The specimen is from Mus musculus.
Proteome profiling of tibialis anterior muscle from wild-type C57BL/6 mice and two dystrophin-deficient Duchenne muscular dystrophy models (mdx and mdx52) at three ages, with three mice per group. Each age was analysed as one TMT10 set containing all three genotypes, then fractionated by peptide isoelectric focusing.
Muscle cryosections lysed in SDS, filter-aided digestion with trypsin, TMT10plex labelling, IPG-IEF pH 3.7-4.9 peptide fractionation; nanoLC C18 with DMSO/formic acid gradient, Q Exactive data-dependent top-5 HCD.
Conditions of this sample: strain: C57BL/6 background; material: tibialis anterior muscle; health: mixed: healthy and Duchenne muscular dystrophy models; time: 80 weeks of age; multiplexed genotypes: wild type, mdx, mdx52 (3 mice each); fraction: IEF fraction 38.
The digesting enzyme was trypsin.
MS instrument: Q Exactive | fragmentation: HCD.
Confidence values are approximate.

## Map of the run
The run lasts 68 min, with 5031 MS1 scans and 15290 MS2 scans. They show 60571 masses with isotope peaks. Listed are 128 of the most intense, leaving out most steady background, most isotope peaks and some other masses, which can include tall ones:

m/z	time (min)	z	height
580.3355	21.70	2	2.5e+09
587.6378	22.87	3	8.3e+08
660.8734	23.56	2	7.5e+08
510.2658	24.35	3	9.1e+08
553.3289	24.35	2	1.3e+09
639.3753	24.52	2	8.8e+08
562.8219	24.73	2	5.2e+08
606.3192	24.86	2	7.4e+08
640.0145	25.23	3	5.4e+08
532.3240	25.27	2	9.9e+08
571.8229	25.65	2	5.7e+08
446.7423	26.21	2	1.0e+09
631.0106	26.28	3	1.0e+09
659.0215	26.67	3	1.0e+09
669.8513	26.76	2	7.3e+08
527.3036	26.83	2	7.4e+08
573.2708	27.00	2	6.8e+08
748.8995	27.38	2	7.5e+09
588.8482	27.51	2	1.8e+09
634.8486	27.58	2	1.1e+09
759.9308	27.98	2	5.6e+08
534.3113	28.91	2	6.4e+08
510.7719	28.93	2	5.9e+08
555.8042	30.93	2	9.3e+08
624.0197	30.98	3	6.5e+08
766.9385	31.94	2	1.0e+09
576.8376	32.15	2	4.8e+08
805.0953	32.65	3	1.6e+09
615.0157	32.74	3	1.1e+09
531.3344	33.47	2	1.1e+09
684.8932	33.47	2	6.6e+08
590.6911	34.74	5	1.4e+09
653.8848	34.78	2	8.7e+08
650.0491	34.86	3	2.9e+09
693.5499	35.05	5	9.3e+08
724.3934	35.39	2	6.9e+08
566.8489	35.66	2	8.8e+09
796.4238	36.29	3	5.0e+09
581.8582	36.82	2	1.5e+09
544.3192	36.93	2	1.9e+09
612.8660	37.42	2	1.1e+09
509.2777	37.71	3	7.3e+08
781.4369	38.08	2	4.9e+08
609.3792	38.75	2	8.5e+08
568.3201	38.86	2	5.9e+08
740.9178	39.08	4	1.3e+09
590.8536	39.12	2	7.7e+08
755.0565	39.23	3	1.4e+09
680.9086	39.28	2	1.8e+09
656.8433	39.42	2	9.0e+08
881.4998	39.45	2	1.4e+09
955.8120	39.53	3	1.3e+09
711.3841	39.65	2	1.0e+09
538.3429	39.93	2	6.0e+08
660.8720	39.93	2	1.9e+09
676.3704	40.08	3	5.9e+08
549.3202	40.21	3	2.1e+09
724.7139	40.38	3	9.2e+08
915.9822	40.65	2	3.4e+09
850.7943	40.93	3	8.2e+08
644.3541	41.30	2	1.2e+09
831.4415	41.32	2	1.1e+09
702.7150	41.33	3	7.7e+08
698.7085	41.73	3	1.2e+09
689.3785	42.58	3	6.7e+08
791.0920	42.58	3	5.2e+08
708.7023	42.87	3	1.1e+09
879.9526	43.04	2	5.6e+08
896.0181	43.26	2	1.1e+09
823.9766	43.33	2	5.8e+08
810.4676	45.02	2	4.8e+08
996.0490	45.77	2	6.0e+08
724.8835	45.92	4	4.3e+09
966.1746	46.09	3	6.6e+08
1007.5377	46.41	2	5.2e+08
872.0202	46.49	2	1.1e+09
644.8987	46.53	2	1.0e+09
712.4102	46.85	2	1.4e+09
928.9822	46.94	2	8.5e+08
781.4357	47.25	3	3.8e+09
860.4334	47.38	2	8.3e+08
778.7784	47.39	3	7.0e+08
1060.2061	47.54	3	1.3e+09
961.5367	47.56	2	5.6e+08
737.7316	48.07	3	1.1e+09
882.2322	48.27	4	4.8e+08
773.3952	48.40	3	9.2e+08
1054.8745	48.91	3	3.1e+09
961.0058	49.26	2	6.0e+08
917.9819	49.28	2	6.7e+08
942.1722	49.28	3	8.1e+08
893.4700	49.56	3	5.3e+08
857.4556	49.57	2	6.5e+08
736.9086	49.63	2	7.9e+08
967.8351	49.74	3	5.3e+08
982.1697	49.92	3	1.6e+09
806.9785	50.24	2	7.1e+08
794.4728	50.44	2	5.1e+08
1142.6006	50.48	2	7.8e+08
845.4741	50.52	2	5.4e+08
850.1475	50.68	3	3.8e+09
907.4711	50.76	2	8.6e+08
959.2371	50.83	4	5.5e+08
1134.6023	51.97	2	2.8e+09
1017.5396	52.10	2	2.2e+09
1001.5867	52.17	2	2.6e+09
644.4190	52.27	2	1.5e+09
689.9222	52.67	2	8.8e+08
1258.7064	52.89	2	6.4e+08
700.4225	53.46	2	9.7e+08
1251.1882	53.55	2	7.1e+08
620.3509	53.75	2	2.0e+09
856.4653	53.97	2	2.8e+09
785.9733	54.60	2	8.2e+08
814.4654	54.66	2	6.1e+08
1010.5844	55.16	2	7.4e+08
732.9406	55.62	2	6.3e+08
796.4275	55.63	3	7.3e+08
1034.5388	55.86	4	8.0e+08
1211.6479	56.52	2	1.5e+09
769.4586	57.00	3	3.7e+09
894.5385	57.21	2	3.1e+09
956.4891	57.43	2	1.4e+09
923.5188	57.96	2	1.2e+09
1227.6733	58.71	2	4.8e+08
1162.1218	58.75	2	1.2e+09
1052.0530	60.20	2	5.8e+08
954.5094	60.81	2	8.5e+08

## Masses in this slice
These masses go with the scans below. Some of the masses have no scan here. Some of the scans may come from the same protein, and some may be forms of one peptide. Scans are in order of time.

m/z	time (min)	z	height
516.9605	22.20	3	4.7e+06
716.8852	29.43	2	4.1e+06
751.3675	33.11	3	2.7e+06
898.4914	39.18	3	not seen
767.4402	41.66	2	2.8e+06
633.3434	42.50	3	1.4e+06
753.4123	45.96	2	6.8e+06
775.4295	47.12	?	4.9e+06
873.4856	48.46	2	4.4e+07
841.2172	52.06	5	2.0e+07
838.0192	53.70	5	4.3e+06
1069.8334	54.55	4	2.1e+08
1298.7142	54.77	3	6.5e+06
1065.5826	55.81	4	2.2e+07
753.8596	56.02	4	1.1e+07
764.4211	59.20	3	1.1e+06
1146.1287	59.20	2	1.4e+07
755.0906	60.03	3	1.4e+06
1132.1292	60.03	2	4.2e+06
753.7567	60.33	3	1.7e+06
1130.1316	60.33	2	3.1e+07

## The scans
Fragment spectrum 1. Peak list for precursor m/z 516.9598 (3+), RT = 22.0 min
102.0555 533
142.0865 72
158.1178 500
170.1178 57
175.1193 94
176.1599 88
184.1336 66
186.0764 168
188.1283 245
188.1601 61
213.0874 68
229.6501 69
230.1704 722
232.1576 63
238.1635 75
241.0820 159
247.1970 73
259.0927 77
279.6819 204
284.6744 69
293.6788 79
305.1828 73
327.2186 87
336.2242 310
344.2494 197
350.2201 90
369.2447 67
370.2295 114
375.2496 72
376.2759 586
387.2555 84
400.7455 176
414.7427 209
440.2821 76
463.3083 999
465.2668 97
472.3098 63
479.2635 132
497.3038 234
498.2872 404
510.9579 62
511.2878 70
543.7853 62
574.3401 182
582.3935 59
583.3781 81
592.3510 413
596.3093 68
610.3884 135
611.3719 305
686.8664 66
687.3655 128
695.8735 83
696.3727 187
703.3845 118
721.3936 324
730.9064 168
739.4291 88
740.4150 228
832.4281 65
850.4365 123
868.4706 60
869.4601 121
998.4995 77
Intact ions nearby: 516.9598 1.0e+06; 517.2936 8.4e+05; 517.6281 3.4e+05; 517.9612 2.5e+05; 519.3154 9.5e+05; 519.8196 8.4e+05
Assignment: [+229.1629]-EARHSFDTK[+229.1629] (less likely); [+229.1629]-ENILE[-18.0106]EFSK[+229.1629] (less likely); [+229.1629]-ENILE[-18.0106]FESK[+229.1629] (less likely); [+229.1629]-ENILEE[-18.0106]FSK[+229.1629] (less likely)
Marked peaks under the best match: {"376.2759": "y1", "592.3510": "y3", "739.4291": "y4", "293.6788": "b3++", "479.2635": "b6++", "574.3401": "y3-H2O", "284.6744": "b3-H2O++", "510.9579": "precursor-H2O+++", "511.2878": "precursor-NH3+++", "102.0555": "immonium E", "230.1704": "tag ion"}

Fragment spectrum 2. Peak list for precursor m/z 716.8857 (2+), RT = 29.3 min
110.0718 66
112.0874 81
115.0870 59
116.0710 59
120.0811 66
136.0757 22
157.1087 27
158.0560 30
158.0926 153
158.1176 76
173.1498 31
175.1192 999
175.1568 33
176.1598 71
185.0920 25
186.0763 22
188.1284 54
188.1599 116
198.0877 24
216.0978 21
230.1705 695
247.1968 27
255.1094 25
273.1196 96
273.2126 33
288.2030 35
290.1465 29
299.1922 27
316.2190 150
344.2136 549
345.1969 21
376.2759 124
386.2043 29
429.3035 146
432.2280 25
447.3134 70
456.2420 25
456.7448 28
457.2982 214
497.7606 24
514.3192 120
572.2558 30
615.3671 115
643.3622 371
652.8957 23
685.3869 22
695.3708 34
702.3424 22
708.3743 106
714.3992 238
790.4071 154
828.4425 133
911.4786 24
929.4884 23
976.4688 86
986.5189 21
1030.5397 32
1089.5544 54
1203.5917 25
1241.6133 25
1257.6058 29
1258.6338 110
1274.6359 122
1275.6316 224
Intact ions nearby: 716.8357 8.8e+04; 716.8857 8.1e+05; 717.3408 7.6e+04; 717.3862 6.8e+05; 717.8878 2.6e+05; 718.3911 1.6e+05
Assignment: [+229.1629]-NLGEANTTLDR (almost certain)
Protein: Protein prune homolog 2 (Prune2, Q52KR3)
Marked peaks: {"175.1192": "y1", "290.1465": "y2", "790.4071": "y7", "976.4688": "y9", "1089.5544": "y10", "344.2136": "b1", "457.2982": "b2", "514.3192": "b3", "643.3622": "b4", "714.3992": "b5", "828.4425": "b6", "929.4884": "b7", "1030.5397": "b8", "157.1087": "y1-H2O", "158.0926": "y1-NH3", "273.1196": "y2-NH3", "386.2043": "y3-NH3", "702.3424": "y6-NH3", "911.4786": "b7-H2O", "1241.6133": "b10-NH3", "316.2190": "a1", "429.3035": "a2", "615.3671": "a4", "708.3743": "precursor-NH3++", "198.0877": "int NT-H2O", "216.0978": "int NT", "112.0874": "immonium R-NH3", "230.1705": "tag ion"}

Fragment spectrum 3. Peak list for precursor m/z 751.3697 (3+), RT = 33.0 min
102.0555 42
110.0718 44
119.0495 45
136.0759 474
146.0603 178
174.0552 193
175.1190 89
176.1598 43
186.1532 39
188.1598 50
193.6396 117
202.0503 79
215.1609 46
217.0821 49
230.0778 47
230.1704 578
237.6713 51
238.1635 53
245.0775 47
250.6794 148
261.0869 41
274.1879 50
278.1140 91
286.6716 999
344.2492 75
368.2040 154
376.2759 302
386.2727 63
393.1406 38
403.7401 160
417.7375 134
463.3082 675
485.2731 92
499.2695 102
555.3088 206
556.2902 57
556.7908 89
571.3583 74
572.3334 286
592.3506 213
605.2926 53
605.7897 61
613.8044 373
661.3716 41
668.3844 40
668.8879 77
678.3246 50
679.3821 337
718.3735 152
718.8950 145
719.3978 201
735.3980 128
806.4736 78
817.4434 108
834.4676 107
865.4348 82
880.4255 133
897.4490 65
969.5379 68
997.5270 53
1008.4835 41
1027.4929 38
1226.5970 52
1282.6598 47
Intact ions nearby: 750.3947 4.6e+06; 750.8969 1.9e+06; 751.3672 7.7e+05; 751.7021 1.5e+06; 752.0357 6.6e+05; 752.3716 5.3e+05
Assignment: [+229.1629]-RADYVYNDEW[+31.9898]SESK[+229.1629] (highly likely)
Protein: Isoform 3 of Titin (Ttn, A2ASS6-3)
Marked peaks: {"376.2759": "y1", "463.3082": "y2", "592.3506": "y3", "679.3821": "y4", "897.4490": "y5", "386.2727": "b1", "193.6396": "b1++", "572.3334": "b3", "286.6716": "b3++", "735.3980": "b4", "368.2040": "b4++", "834.4676": "b5", "417.7375": "b5++", "997.5270": "b6", "499.2695": "b6++", "556.2902": "b7++", "1226.5970": "b8", "613.8044": "b8++", "678.3246": "b9++", "661.3716": "y4-H2O", "880.4255": "y5-NH3", "1008.4835": "y6-H2O", "555.3088": "b3-NH3", "718.3735": "b4-NH3", "817.4434": "b5-NH3", "605.2926": "b8-NH3++", "806.4736": "a5", "969.5379": "a6", "217.0821": "int SE", "230.0778": "int ND", "245.0775": "int DE", "278.1140": "int YN", "393.1406": "int YND", "102.0555": "immonium E", "136.0759": "immonium Y", "230.1704": "tag ion", "605.7897": "b8-NH3++ isotope"}

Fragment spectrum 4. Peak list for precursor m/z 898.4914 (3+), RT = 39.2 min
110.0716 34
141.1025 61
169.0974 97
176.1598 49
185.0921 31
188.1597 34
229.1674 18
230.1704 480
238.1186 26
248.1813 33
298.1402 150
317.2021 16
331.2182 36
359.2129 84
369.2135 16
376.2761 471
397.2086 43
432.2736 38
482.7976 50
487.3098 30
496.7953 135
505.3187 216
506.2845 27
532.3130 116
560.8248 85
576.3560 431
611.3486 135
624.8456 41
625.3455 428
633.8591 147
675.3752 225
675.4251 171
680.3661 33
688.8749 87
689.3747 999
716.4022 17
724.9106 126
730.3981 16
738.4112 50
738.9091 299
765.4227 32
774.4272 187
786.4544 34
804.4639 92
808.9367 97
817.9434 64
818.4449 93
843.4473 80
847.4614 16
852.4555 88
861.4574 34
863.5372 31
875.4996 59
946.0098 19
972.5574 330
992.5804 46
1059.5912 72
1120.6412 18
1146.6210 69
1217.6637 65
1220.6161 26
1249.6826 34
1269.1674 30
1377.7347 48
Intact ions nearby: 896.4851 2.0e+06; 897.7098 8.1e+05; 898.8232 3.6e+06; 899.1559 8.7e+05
Assignment: [+229.1629]-EFK[+229.1629]EAGEQVASSPAEVAEK[+229.1629] (almost certain)
Protein: 3-hydroxyisobutyrate dehydrogenase, mitochondrial (Hibadh, Q99L13)
Marked peaks: {"376.2761": "y1", "505.3187": "y2", "576.3560": "y3", "675.4251": "y4", "804.4639": "y5", "875.4996": "y6", "972.5574": "y7", "1059.5912": "y8", "1146.6210": "y9", "1217.6637": "y10", "359.2129": "b1", "506.2845": "b2", "863.5372": "b3", "432.2736": "b3++", "992.5804": "b4", "496.7953": "b4++", "532.3130": "b5++", "1120.6412": "b6", "560.8248": "b6++", "1249.6826": "b7", "625.3455": "b7++", "1377.7347": "b8", "689.3747": "b8++", "738.9091": "b9++", "774.4272": "b10++", "817.9434": "b11++", "861.4574": "b12++", "487.3098": "y2-H2O", "786.4544": "y5-H2O", "680.3661": "b8-H2O++", "730.3981": "b9-NH3++", "765.4227": "b10-H2O++", "808.9367": "b11-H2O++", "852.4555": "b12-H2O++", "331.2182": "a1", "141.1025": "int PA-CO", "169.0974": "int PA", "185.0921": "int SP", "298.1402": "int PAE", "397.2086": "int PAEV", "230.1704": "tag ion", "818.4449": "b11++ isotope"}

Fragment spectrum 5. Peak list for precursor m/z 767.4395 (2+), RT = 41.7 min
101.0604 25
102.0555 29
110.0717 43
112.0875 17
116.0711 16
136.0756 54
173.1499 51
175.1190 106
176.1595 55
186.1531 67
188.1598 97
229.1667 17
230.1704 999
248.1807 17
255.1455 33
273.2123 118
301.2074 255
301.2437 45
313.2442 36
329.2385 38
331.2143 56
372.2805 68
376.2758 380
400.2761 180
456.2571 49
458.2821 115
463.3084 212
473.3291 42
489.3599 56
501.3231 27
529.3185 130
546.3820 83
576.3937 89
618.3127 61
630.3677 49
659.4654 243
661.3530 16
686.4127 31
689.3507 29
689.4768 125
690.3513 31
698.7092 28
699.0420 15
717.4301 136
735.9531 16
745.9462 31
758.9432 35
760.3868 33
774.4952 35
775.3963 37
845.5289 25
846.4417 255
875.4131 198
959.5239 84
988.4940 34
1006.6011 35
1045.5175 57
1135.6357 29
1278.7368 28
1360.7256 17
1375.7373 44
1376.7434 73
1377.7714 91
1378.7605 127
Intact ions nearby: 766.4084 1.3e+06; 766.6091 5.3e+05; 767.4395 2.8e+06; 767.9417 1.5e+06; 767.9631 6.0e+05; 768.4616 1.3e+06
Assignment: [+229.1629]-K[+100.0160]C[+57.0215]AADLGLK[+229.1629] (highly likely)
Protein: Adenosine 5'-monophosphoramidase HINT1 (Hint1, P70349)
Marked peaks: {"376.2758": "y1", "489.3599": "y2", "546.3820": "y3", "659.4654": "y4", "774.4952": "y5", "845.5289": "y6", "458.2821": "b1", "618.3127": "b2", "689.3507": "b3", "760.3868": "b4", "875.4131": "b5", "988.4940": "b6", "1045.5175": "b7", "661.3530": "a3", "230.1704": "tag ion"}

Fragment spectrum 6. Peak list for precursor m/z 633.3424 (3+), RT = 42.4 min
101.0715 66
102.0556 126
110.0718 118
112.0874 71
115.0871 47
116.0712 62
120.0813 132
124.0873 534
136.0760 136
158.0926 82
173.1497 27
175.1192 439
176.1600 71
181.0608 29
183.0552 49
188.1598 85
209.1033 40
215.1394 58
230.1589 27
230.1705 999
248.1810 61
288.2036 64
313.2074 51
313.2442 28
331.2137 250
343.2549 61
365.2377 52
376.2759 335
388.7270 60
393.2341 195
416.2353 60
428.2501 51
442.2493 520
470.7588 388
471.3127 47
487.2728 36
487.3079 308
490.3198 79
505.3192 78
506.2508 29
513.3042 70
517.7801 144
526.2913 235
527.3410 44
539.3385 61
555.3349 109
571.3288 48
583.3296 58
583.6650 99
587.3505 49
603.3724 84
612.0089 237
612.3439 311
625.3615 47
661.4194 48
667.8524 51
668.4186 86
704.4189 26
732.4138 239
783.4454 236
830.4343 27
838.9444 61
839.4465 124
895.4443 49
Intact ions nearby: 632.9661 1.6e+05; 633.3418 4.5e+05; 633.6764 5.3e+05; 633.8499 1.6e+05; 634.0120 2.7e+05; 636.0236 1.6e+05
Assignment: [+229.1629]-M[+15.9949]ELLDQFDK[+229.1629]ER (highly likely)
Protein: RIKEN cDNA 9330159F19 gene (9330159F19Rik, D3Z623)
Marked peaks: {"175.1192": "y1", "661.4194": "y3", "331.2137": "y3++", "388.7270": "y4++", "526.2913": "y6++", "506.2508": "b2", "732.4138": "b4", "158.0926": "y1-NH3", "517.7801": "y6-NH3++", "442.2493": "b2-CH4SO", "555.3349": "b3-CH4SO", "668.4186": "b4-CH4SO", "783.4454": "b5-CH4SO", "704.4189": "a4", "612.0089": "precursor-CH4SO+++", "101.0715": "immonium Q", "102.0556": "immonium E", "112.0874": "immonium R-NH3", "120.0813": "immonium F", "230.1705": "tag ion", "612.3439": "precursor-CH4SO+++ isotope"}

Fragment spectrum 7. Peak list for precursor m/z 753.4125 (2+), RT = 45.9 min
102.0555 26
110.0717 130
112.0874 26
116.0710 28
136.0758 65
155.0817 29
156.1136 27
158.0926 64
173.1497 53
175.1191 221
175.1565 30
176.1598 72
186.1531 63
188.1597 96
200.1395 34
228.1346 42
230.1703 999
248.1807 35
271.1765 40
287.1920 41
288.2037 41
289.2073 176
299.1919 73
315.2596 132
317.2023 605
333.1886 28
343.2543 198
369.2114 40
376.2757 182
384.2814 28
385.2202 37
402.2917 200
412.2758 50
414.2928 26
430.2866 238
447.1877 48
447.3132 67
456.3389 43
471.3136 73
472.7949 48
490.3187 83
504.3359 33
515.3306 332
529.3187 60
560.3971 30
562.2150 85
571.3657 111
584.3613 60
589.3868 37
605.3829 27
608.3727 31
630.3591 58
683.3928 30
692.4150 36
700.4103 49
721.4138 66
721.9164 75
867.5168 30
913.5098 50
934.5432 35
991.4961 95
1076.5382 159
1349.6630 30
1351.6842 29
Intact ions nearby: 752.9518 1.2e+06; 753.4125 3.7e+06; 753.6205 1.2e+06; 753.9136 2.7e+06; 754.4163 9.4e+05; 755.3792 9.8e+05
Assignment: [+229.1629]-SIPGYEDINLR (almost certain)
Protein: Biotin--protein ligase (Hlcs, Q920N2)
Marked peaks: {"175.1191": "y1", "288.2037": "y2", "515.3306": "y4", "630.3591": "y5", "1076.5382": "y9", "317.2023": "b1", "430.2866": "b2", "584.3613": "b4", "991.4961": "b7", "158.0926": "y1-NH3", "271.1765": "y2-NH3", "385.2202": "y3-NH3", "412.2758": "b2-H2O", "289.2073": "a1", "402.2917": "a2", "155.0817": "int PG", "200.1395": "int IN-CO", "228.1346": "int IN", "447.1877": "int PGYE", "562.2150": "int PGYED", "102.0555": "immonium E", "112.0874": "immonium R-NH3", "136.0758": "immonium Y", "230.1703": "tag ion"}

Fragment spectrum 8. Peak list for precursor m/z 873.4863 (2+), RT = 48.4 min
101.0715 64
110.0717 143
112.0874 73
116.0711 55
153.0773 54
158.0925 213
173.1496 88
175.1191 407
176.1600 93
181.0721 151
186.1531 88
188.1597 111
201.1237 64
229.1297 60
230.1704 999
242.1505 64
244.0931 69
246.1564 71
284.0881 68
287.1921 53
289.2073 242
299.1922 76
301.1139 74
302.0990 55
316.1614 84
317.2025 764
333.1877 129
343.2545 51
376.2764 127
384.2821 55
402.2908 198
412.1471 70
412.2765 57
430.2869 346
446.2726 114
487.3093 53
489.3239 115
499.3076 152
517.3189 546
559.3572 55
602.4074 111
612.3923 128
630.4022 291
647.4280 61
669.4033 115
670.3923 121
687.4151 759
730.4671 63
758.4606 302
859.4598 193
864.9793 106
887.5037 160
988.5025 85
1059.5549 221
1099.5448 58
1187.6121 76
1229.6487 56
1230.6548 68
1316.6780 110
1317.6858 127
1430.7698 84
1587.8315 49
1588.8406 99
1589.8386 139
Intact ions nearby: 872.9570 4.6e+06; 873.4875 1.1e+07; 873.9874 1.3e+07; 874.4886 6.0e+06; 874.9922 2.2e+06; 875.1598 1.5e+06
Assignment: [+229.1629]-SLSLQEGDQLLSAR (almost certain)
Protein: Periaxin (Prx, O55103)
Marked peaks: {"175.1191": "y1", "246.1564": "y2", "333.1877": "y3", "446.2726": "y4", "559.3572": "y5", "687.4151": "y6", "859.4598": "y8", "988.5025": "y9", "1229.6487": "y11", "1316.6780": "y12", "317.2025": "b1", "430.2869": "b2", "517.3189": "b3", "630.4022": "b4", "758.4606": "b5", "887.5037": "b6", "1059.5549": "b8", "1187.6121": "b9", "158.0925": "y1-NH3", "229.1297": "y2-NH3", "316.1614": "y3-NH3", "669.4033": "y6-H2O", "670.3923": "y6-NH3", "1099.5448": "y10-NH3", "412.2765": "b2-H2O", "499.3076": "b3-H2O", "612.3923": "b4-H2O", "289.2073": "a1", "402.2908": "a2", "489.3239": "a3", "602.4074": "a4", "730.4671": "a5", "201.1237": "int LS", "242.1505": "int LQ", "244.0931": "int DQ", "284.0881": "int EGD-H2O", "301.1139": "int GDQ", "302.0990": "int EGD", "101.0715": "immonium Q", "112.0874": "immonium R-NH3", "230.1704": "tag ion", "1230.6548": "y11 isotope", "1317.6858": "y12 isotope"}

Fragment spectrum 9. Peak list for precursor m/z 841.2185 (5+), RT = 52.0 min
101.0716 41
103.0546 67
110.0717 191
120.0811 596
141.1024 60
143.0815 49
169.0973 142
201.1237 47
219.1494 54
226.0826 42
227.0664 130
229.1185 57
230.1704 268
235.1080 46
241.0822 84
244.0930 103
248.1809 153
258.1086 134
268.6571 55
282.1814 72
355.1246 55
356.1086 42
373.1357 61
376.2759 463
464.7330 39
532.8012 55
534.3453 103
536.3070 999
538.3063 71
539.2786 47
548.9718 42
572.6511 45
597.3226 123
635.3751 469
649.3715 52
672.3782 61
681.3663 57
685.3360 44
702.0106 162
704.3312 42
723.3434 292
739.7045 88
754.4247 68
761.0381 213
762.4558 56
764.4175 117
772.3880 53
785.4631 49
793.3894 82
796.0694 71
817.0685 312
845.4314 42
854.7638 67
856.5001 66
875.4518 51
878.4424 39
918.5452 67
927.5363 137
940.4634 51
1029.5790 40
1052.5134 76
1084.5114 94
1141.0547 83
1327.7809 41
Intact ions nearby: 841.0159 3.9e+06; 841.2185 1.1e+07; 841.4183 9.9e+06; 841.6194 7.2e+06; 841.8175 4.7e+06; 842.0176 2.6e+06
Assignment: [+229.1629]-K[+100.0160]AHC[+57.0215]LSEVEHDTM[+15.9949]PADLPAIAADFVEDQEVC[+57.0215]K[+229.1629] via the M+2 peak (less likely)
Protein: Albumin (Alb, P07724), if the peptide is right
Marked peaks: {"376.2759": "y1", "536.3070": "y2", "268.6571": "y2++", "635.3751": "y3", "764.4175": "y4", "875.4518": "y5-NH3", "258.1086": "int AAD", "282.1814": "int LPA", "355.1246": "int EDQ-H2O", "373.1357": "int EDQ", "539.2786": "int PAIAAD", "101.0716": "immonium Q", "110.0717": "immonium H", "120.0811": "immonium F", "230.1704": "tag ion"}

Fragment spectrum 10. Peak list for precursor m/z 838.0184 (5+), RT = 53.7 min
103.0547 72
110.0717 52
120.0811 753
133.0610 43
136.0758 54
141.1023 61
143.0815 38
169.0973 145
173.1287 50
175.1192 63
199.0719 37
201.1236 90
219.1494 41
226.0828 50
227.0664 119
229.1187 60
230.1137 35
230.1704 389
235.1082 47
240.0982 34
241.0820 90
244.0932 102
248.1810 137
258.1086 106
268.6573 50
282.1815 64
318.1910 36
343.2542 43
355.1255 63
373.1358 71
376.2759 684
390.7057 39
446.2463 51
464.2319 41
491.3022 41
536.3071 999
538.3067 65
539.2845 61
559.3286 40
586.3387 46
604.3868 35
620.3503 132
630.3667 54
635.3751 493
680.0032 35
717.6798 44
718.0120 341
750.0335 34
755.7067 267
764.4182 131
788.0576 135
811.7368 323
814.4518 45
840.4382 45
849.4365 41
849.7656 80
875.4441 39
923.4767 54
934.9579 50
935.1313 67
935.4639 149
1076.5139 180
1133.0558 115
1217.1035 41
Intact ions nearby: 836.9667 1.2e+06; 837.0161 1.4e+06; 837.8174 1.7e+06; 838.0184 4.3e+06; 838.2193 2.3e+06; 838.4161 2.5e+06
Assignment: [+229.1629]-K[+100.0160]AHC[+57.0215]LSEVEHDTMPADLPAIAADFVEDQEVC[+57.0215]K[+229.1629] via the M+2 peak (about even)
Protein: Albumin (Alb, P07724), if the peptide is right
Marked peaks: {"376.2759": "y1", "536.3071": "y2", "268.6573": "y2++", "635.3751": "y3", "318.1910": "y3++", "764.4182": "y4", "875.4441": "y5-NH3", "141.1023": "int PA-CO", "143.0815": "int AA", "169.0973": "int PA", "173.1287": "int LS-CO", "201.1236": "int LS", "229.1187": "int EV", "230.1137": "int QE-CO", "240.0982": "int QE-H2O", "244.0932": "int DQ", "258.1086": "int QE", "282.1815": "int LPA", "355.1255": "int EDQ-H2O", "373.1358": "int EDQ", "539.2845": "int PAIAAD", "110.0717": "immonium H", "120.0811": "immonium F", "230.1704": "tag ion"}

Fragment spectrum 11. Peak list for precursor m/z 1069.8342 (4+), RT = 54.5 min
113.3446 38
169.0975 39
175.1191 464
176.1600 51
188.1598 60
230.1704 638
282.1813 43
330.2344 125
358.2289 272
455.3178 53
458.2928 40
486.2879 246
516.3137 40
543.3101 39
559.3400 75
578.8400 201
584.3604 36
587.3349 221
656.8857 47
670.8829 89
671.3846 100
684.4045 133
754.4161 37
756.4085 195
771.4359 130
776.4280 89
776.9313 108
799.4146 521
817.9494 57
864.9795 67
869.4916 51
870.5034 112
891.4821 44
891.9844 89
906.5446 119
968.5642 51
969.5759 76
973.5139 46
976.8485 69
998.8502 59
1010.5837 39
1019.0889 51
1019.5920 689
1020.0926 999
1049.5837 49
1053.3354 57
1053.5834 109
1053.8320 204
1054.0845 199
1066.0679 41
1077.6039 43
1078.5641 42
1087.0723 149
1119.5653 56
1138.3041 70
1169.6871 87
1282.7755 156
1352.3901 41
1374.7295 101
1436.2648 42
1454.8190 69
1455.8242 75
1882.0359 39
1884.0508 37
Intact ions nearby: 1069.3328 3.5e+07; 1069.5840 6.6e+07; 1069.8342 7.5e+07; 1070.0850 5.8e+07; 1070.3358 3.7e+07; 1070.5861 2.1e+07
Assignment: [+229.1629]-QQTPDK[+229.1629]PSPNM[+15.9949]FYIDPEK[+229.1629]GDIVTVVSPALLDR via the M+2 peak (highly likely)
Protein: Cadherin-13 (Cdh13, Q9WTR5)
Marked peaks: {"175.1191": "y1", "516.3137": "y4", "684.4045": "y6", "771.4359": "y7", "870.5034": "y8", "969.5759": "y9", "1169.6871": "y11", "1282.7755": "y12", "1454.8190": "y14", "906.5446": "y15++", "1019.5920": "y17++", "358.2289": "b1", "486.2879": "b2", "587.3349": "b3", "799.4146": "b5", "578.8400": "b6++", "670.8829": "b8++", "776.4280": "b10++", "754.4161": "y7-NH3", "1010.5837": "y17-H2O++", "330.2344": "a1", "458.2928": "a2", "559.3400": "a3", "1053.3354": "precursor-CH4SO++++", "169.0975": "int PA", "282.1813": "int PAL", "455.3178": "int K[+229.1629]P", "584.3604": "int PEK[+229.1629]", "756.4085": "int PEK[+229.1629]GD", "869.4916": "int PEK[+229.1629]GDI", "230.1704": "tag ion", "671.3846": "b8++ isotope", "776.9313": "b10++ isotope", "1020.0926": "y17++ isotope", "1053.5834": "precursor-CH4SO++++ isotope", "1053.8320": "precursor-CH4SO++++ 2nd isotope", "1054.0845": "precursor-CH4SO++++ 3rd isotope", "1455.8242": "y14 isotope"}

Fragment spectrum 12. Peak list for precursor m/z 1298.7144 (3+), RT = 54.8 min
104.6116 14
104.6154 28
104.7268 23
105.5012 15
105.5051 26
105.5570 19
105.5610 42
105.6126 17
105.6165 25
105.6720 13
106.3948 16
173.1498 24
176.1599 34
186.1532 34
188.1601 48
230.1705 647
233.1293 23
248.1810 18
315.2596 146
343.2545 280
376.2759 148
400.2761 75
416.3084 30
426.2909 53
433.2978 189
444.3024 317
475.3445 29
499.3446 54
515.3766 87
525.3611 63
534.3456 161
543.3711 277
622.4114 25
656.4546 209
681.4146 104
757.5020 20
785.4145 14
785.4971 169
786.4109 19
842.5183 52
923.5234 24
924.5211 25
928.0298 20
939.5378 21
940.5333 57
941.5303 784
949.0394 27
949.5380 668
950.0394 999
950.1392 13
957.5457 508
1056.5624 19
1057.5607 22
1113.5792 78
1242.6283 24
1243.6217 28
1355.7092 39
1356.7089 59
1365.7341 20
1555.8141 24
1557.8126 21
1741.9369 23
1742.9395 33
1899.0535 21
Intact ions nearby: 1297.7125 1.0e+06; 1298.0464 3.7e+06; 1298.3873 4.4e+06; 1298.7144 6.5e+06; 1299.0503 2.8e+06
Assignment: unidentified

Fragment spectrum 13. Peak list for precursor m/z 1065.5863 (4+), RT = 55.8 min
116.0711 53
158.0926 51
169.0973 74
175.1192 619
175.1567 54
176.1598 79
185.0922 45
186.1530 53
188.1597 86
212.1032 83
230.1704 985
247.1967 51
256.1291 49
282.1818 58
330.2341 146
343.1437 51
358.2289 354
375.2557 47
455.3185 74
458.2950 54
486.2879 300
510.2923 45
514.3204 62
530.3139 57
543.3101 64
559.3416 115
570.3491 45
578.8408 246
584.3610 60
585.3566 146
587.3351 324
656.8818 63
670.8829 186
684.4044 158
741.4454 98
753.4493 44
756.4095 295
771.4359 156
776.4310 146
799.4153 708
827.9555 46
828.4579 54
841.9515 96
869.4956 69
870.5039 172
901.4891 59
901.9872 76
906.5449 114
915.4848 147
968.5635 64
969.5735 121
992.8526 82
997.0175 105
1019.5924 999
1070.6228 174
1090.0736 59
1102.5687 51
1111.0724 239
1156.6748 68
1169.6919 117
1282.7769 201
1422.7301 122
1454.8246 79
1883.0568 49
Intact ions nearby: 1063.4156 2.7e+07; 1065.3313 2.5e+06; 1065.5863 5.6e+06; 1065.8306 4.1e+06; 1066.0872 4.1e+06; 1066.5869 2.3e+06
Assignment: [+229.1629]-QQTPDK[+229.1629]PSPNMFYIDPEK[+229.1629]GDIVTVVSPALLDR via the M+1 peak (almost certain)
Protein: Cadherin-13 (Cdh13, Q9WTR5)
Marked peaks: {"175.1192": "y1", "684.4044": "y6", "771.4359": "y7", "870.5039": "y8", "969.5735": "y9", "1070.6228": "y10", "1169.6919": "y11", "1282.7769": "y12", "1454.8246": "y14", "906.5449": "y15++", "1019.5924": "y17++", "358.2289": "b1", "486.2879": "b2", "587.3351": "b3", "799.4153": "b5", "1156.6748": "b6", "578.8408": "b6++", "670.8829": "b8++", "776.4310": "b10++", "841.9515": "b11++", "915.4848": "b12++", "997.0175": "b13++", "1111.0724": "b15++", "992.8526": "b20+++", "158.0926": "y1-NH3", "1102.5687": "b15-NH3++", "330.2341": "a1", "458.2950": "a2", "559.3416": "a3", "169.0973": "int PA", "185.0922": "int PS", "212.1032": "int PN", "256.1291": "int SPA", "282.1818": "int PAL", "343.1437": "int PNM", "455.3185": "int K[+229.1629]P", "510.2923": "int PALLD", "530.3139": "int K[+229.1629]GD", "570.3491": "int PDK[+229.1629]", "584.3610": "int PEK[+229.1629]", "756.4095": "int PEK[+229.1629]GD", "869.4956": "int PEK[+229.1629]GDI", "230.1704": "tag ion"}

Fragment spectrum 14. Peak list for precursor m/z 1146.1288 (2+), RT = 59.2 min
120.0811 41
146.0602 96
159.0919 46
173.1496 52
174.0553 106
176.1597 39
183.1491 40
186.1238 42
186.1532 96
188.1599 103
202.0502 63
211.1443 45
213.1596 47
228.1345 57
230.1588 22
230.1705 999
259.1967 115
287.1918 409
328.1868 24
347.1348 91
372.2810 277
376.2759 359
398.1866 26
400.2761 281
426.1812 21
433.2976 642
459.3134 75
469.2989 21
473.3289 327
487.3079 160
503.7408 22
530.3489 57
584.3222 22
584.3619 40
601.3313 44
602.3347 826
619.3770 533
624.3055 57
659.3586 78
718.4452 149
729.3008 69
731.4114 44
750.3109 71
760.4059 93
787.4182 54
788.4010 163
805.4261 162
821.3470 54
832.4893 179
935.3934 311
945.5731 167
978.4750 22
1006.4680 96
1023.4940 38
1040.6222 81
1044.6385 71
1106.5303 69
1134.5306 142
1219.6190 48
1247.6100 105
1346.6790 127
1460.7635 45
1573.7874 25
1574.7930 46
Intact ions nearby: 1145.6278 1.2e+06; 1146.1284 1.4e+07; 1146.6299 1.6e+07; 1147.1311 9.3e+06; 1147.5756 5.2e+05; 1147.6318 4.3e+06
Assignment: [+229.1629]-GLSDGEW[+31.9898]QLVLNVWGK[+229.1629] (highly likely)
Protein: Myoglobin (Mb, P04247)
Marked peaks: {"376.2759": "y1", "433.2976": "y2", "619.3770": "y3", "718.4452": "y4", "832.4893": "y5", "945.5731": "y6", "1044.6385": "y7", "287.1918": "b1", "400.2761": "b2", "487.3079": "b3", "602.3347": "b4", "659.3586": "b5", "788.4010": "b6", "1006.4680": "b7", "1134.5306": "b8", "1247.6100": "b9", "1346.6790": "b10", "469.2989": "b3-H2O", "584.3222": "b4-H2O", "259.1967": "a1", "372.2810": "a2", "459.3134": "a3", "760.4059": "a6", "978.4750": "a7", "1106.5303": "a8", "1219.6190": "a9", "213.1596": "int LV", "228.1345": "int LN", "347.1348": "int W[+31.9898]Q", "159.0919": "immonium W", "230.1705": "tag ion"}

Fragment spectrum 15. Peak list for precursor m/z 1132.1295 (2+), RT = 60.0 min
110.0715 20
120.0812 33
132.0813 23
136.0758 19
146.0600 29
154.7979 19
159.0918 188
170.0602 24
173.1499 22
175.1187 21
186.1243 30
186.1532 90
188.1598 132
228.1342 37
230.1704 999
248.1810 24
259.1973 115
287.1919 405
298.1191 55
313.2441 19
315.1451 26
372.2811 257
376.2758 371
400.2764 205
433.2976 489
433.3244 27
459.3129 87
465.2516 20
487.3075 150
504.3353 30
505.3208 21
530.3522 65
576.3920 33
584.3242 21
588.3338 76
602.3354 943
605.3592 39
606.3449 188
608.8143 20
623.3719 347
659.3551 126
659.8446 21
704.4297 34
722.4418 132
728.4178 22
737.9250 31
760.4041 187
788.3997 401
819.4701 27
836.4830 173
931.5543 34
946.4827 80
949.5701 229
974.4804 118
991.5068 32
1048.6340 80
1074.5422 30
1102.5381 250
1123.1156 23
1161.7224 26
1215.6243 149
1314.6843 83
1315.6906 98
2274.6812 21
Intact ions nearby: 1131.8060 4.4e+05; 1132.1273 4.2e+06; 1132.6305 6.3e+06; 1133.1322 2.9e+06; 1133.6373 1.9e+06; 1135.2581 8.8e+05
Against scan 14, the neutral mass is about 28.00 Da lighter. Recurring here: scan 14's b1, b2, b3, b4, b5, b6, y1 and y2.
Assignment: [+229.1629]-GLSDGEWQLVLNVW[+3.9949]GK[+229.1629] (highly likely)
Protein: Myoglobin (Mb, P04247)
Marked peaks: {"376.2758": "y1", "433.2976": "y2", "623.3719": "y3", "722.4418": "y4", "836.4830": "y5", "949.5701": "y6", "1048.6340": "y7", "1161.7224": "y8", "287.1919": "b1", "400.2764": "b2", "487.3075": "b3", "602.3354": "b4", "659.3551": "b5", "788.3997": "b6", "974.4804": "b7", "1102.5381": "b8", "1215.6243": "b9", "1314.6843": "b10", "605.3592": "y3-H2O", "606.3449": "y3-NH3", "704.4297": "y4-H2O", "584.3242": "b4-H2O", "259.1973": "a1", "372.2811": "a2", "459.3129": "a3", "760.4041": "a6", "946.4827": "a7", "1074.5422": "a8", "1123.1156": "precursor-H2O++", "228.1342": "int LN", "315.1451": "int WQ", "159.0918": "immonium W", "230.1704": "tag ion", "1315.6906": "b10 isotope"}

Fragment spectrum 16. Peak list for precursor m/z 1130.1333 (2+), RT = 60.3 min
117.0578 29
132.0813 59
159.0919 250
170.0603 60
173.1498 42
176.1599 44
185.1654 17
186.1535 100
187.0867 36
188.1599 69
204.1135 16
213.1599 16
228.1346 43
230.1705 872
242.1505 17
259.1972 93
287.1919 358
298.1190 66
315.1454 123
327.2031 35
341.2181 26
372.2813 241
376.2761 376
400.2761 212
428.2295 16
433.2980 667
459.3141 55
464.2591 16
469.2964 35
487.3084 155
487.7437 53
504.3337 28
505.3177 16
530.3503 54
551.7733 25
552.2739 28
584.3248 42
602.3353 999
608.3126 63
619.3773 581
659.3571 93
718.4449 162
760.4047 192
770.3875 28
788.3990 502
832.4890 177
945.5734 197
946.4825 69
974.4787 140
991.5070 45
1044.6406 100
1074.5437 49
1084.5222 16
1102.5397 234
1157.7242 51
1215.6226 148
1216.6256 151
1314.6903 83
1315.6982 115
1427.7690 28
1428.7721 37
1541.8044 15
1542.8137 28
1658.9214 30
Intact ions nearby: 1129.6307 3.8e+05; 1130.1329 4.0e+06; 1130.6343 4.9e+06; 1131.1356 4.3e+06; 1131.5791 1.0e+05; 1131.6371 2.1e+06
Compared with scan 15, the neutral mass is about 3.99 Da lighter. Shared peaks include that scan's b5, b6, b7, b8, b9, b10, y1 and y2. Shifted by that mass: that scan's y3 to 619.3773, y4 to 718.4449, y5 to 832.4890, y6 to 945.5734, y7 to 1044.6406.
Assignment: [+229.1629]-GLSDGEWQLVLNVWGK[+229.1629] (almost certain)
Protein: Myoglobin (Mb, P04247)
Marked peaks: {"376.2761": "y1", "433.2980": "y2", "619.3773": "y3", "718.4449": "y4", "832.4890": "y5", "945.5734": "y6", "1044.6406": "y7", "1157.7242": "y8", "287.1919": "b1", "400.2761": "b2", "487.3084": "b3", "602.3353": "b4", "659.3571": "b5", "788.3990": "b6", "974.4787": "b7", "1102.5397": "b8", "1215.6226": "b9", "1314.6903": "b10", "1427.7690": "b11", "1541.8044": "b12", "469.2964": "b3-H2O", "584.3248": "b4-H2O", "770.3875": "b6-H2O", "1084.5222": "b8-H2O", "259.1972": "a1", "372.2813": "a2", "459.3141": "a3", "760.4047": "a6", "946.4825": "a7", "1074.5437": "a8", "185.1654": "int LV-CO", "213.1599": "int LV", "228.1346": "int LN", "242.1505": "int QL", "315.1454": "int WQ", "327.2031": "int VLN", "341.2181": "int QLV", "428.2295": "int WQL", "159.0919": "immonium W", "230.1705": "tag ion", "1216.6256": "b9 isotope", "1315.6982": "b10 isotope", "1428.7721": "b11 isotope", "1542.8137": "b12 isotope"}

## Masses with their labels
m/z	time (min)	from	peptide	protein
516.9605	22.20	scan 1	[+229.1629]-EARHSFDTK[+229.1629] (only a guess)	-
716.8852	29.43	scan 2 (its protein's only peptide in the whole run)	[+229.1629]-NLGEANTTLDR	Prune2 (rests on one peptide)
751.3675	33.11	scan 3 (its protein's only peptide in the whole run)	[+229.1629]-RADYVYNDEW[+31.9898]SESK[+229.1629]	Ttn (rests on one peptide)
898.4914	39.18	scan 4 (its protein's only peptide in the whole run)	[+229.1629]-EFK[+229.1629]EAGEQVASSPAEVAEK[+229.1629]	Hibadh (rests on one peptide)
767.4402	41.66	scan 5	[+229.1629]-K[+100.0160]C[+57.0215]AADLGLK[+229.1629]	Hint1
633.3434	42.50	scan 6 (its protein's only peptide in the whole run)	[+229.1629]-M[+15.9949]ELLDQFDK[+229.1629]ER	RIKEN cDNA 9330159F19 gene (D3Z623) (rests on one peptide)
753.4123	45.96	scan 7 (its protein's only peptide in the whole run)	[+229.1629]-SIPGYEDINLR	Hlcs (rests on one peptide)
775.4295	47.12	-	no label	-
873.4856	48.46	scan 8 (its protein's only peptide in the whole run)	[+229.1629]-SLSLQEGDQLLSAR	Prx (rests on one peptide)
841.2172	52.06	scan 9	[+229.1629]-K[+100.0160]AHC[+57.0215]LSEVEHDTM[+15.9949]PADLPAIAADFVEDQEVC[+57.0215]K[+229.1629] via the M+2 peak (only a guess)	Alb, if the peptide is right
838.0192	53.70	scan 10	[+229.1629]-K[+100.0160]AHC[+57.0215]LSEVEHDTMPADLPAIAADFVEDQEVC[+57.0215]K[+229.1629] via the M+2 peak (only a guess)	Alb, if the peptide is right
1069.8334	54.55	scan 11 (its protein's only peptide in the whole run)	[+229.1629]-QQTPDK[+229.1629]PSPNM[+15.9949]FYIDPEK[+229.1629]GDIVTVVSPALLDR via the M+2 peak	Cdh13 (rests on one peptide)
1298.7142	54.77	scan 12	no label	-
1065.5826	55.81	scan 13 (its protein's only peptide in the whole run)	[+229.1629]-QQTPDK[+229.1629]PSPNMFYIDPEK[+229.1629]GDIVTVVSPALLDR via the M+1 peak	Cdh13 (rests on one peptide)
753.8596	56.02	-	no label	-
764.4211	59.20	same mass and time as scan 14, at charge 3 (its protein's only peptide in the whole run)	[+229.1629]-GLSDGEW[+31.9898]QLVLNVWGK[+229.1629]	Mb (rests on one peptide)
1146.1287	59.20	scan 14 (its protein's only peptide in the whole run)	[+229.1629]-GLSDGEW[+31.9898]QLVLNVWGK[+229.1629]	Mb (rests on one peptide)
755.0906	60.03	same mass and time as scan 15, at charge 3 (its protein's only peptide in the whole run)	[+229.1629]-GLSDGEWQLVLNVW[+3.9949]GK[+229.1629]	Mb (rests on one peptide)
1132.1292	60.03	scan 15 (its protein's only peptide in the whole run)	[+229.1629]-GLSDGEWQLVLNVW[+3.9949]GK[+229.1629]	Mb (rests on one peptide)
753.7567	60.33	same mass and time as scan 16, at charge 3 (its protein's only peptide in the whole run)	[+229.1629]-GLSDGEWQLVLNVWGK[+229.1629]	Mb (rests on one peptide)
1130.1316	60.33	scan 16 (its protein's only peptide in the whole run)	[+229.1629]-GLSDGEWQLVLNVWGK[+229.1629]	Mb (rests on one peptide)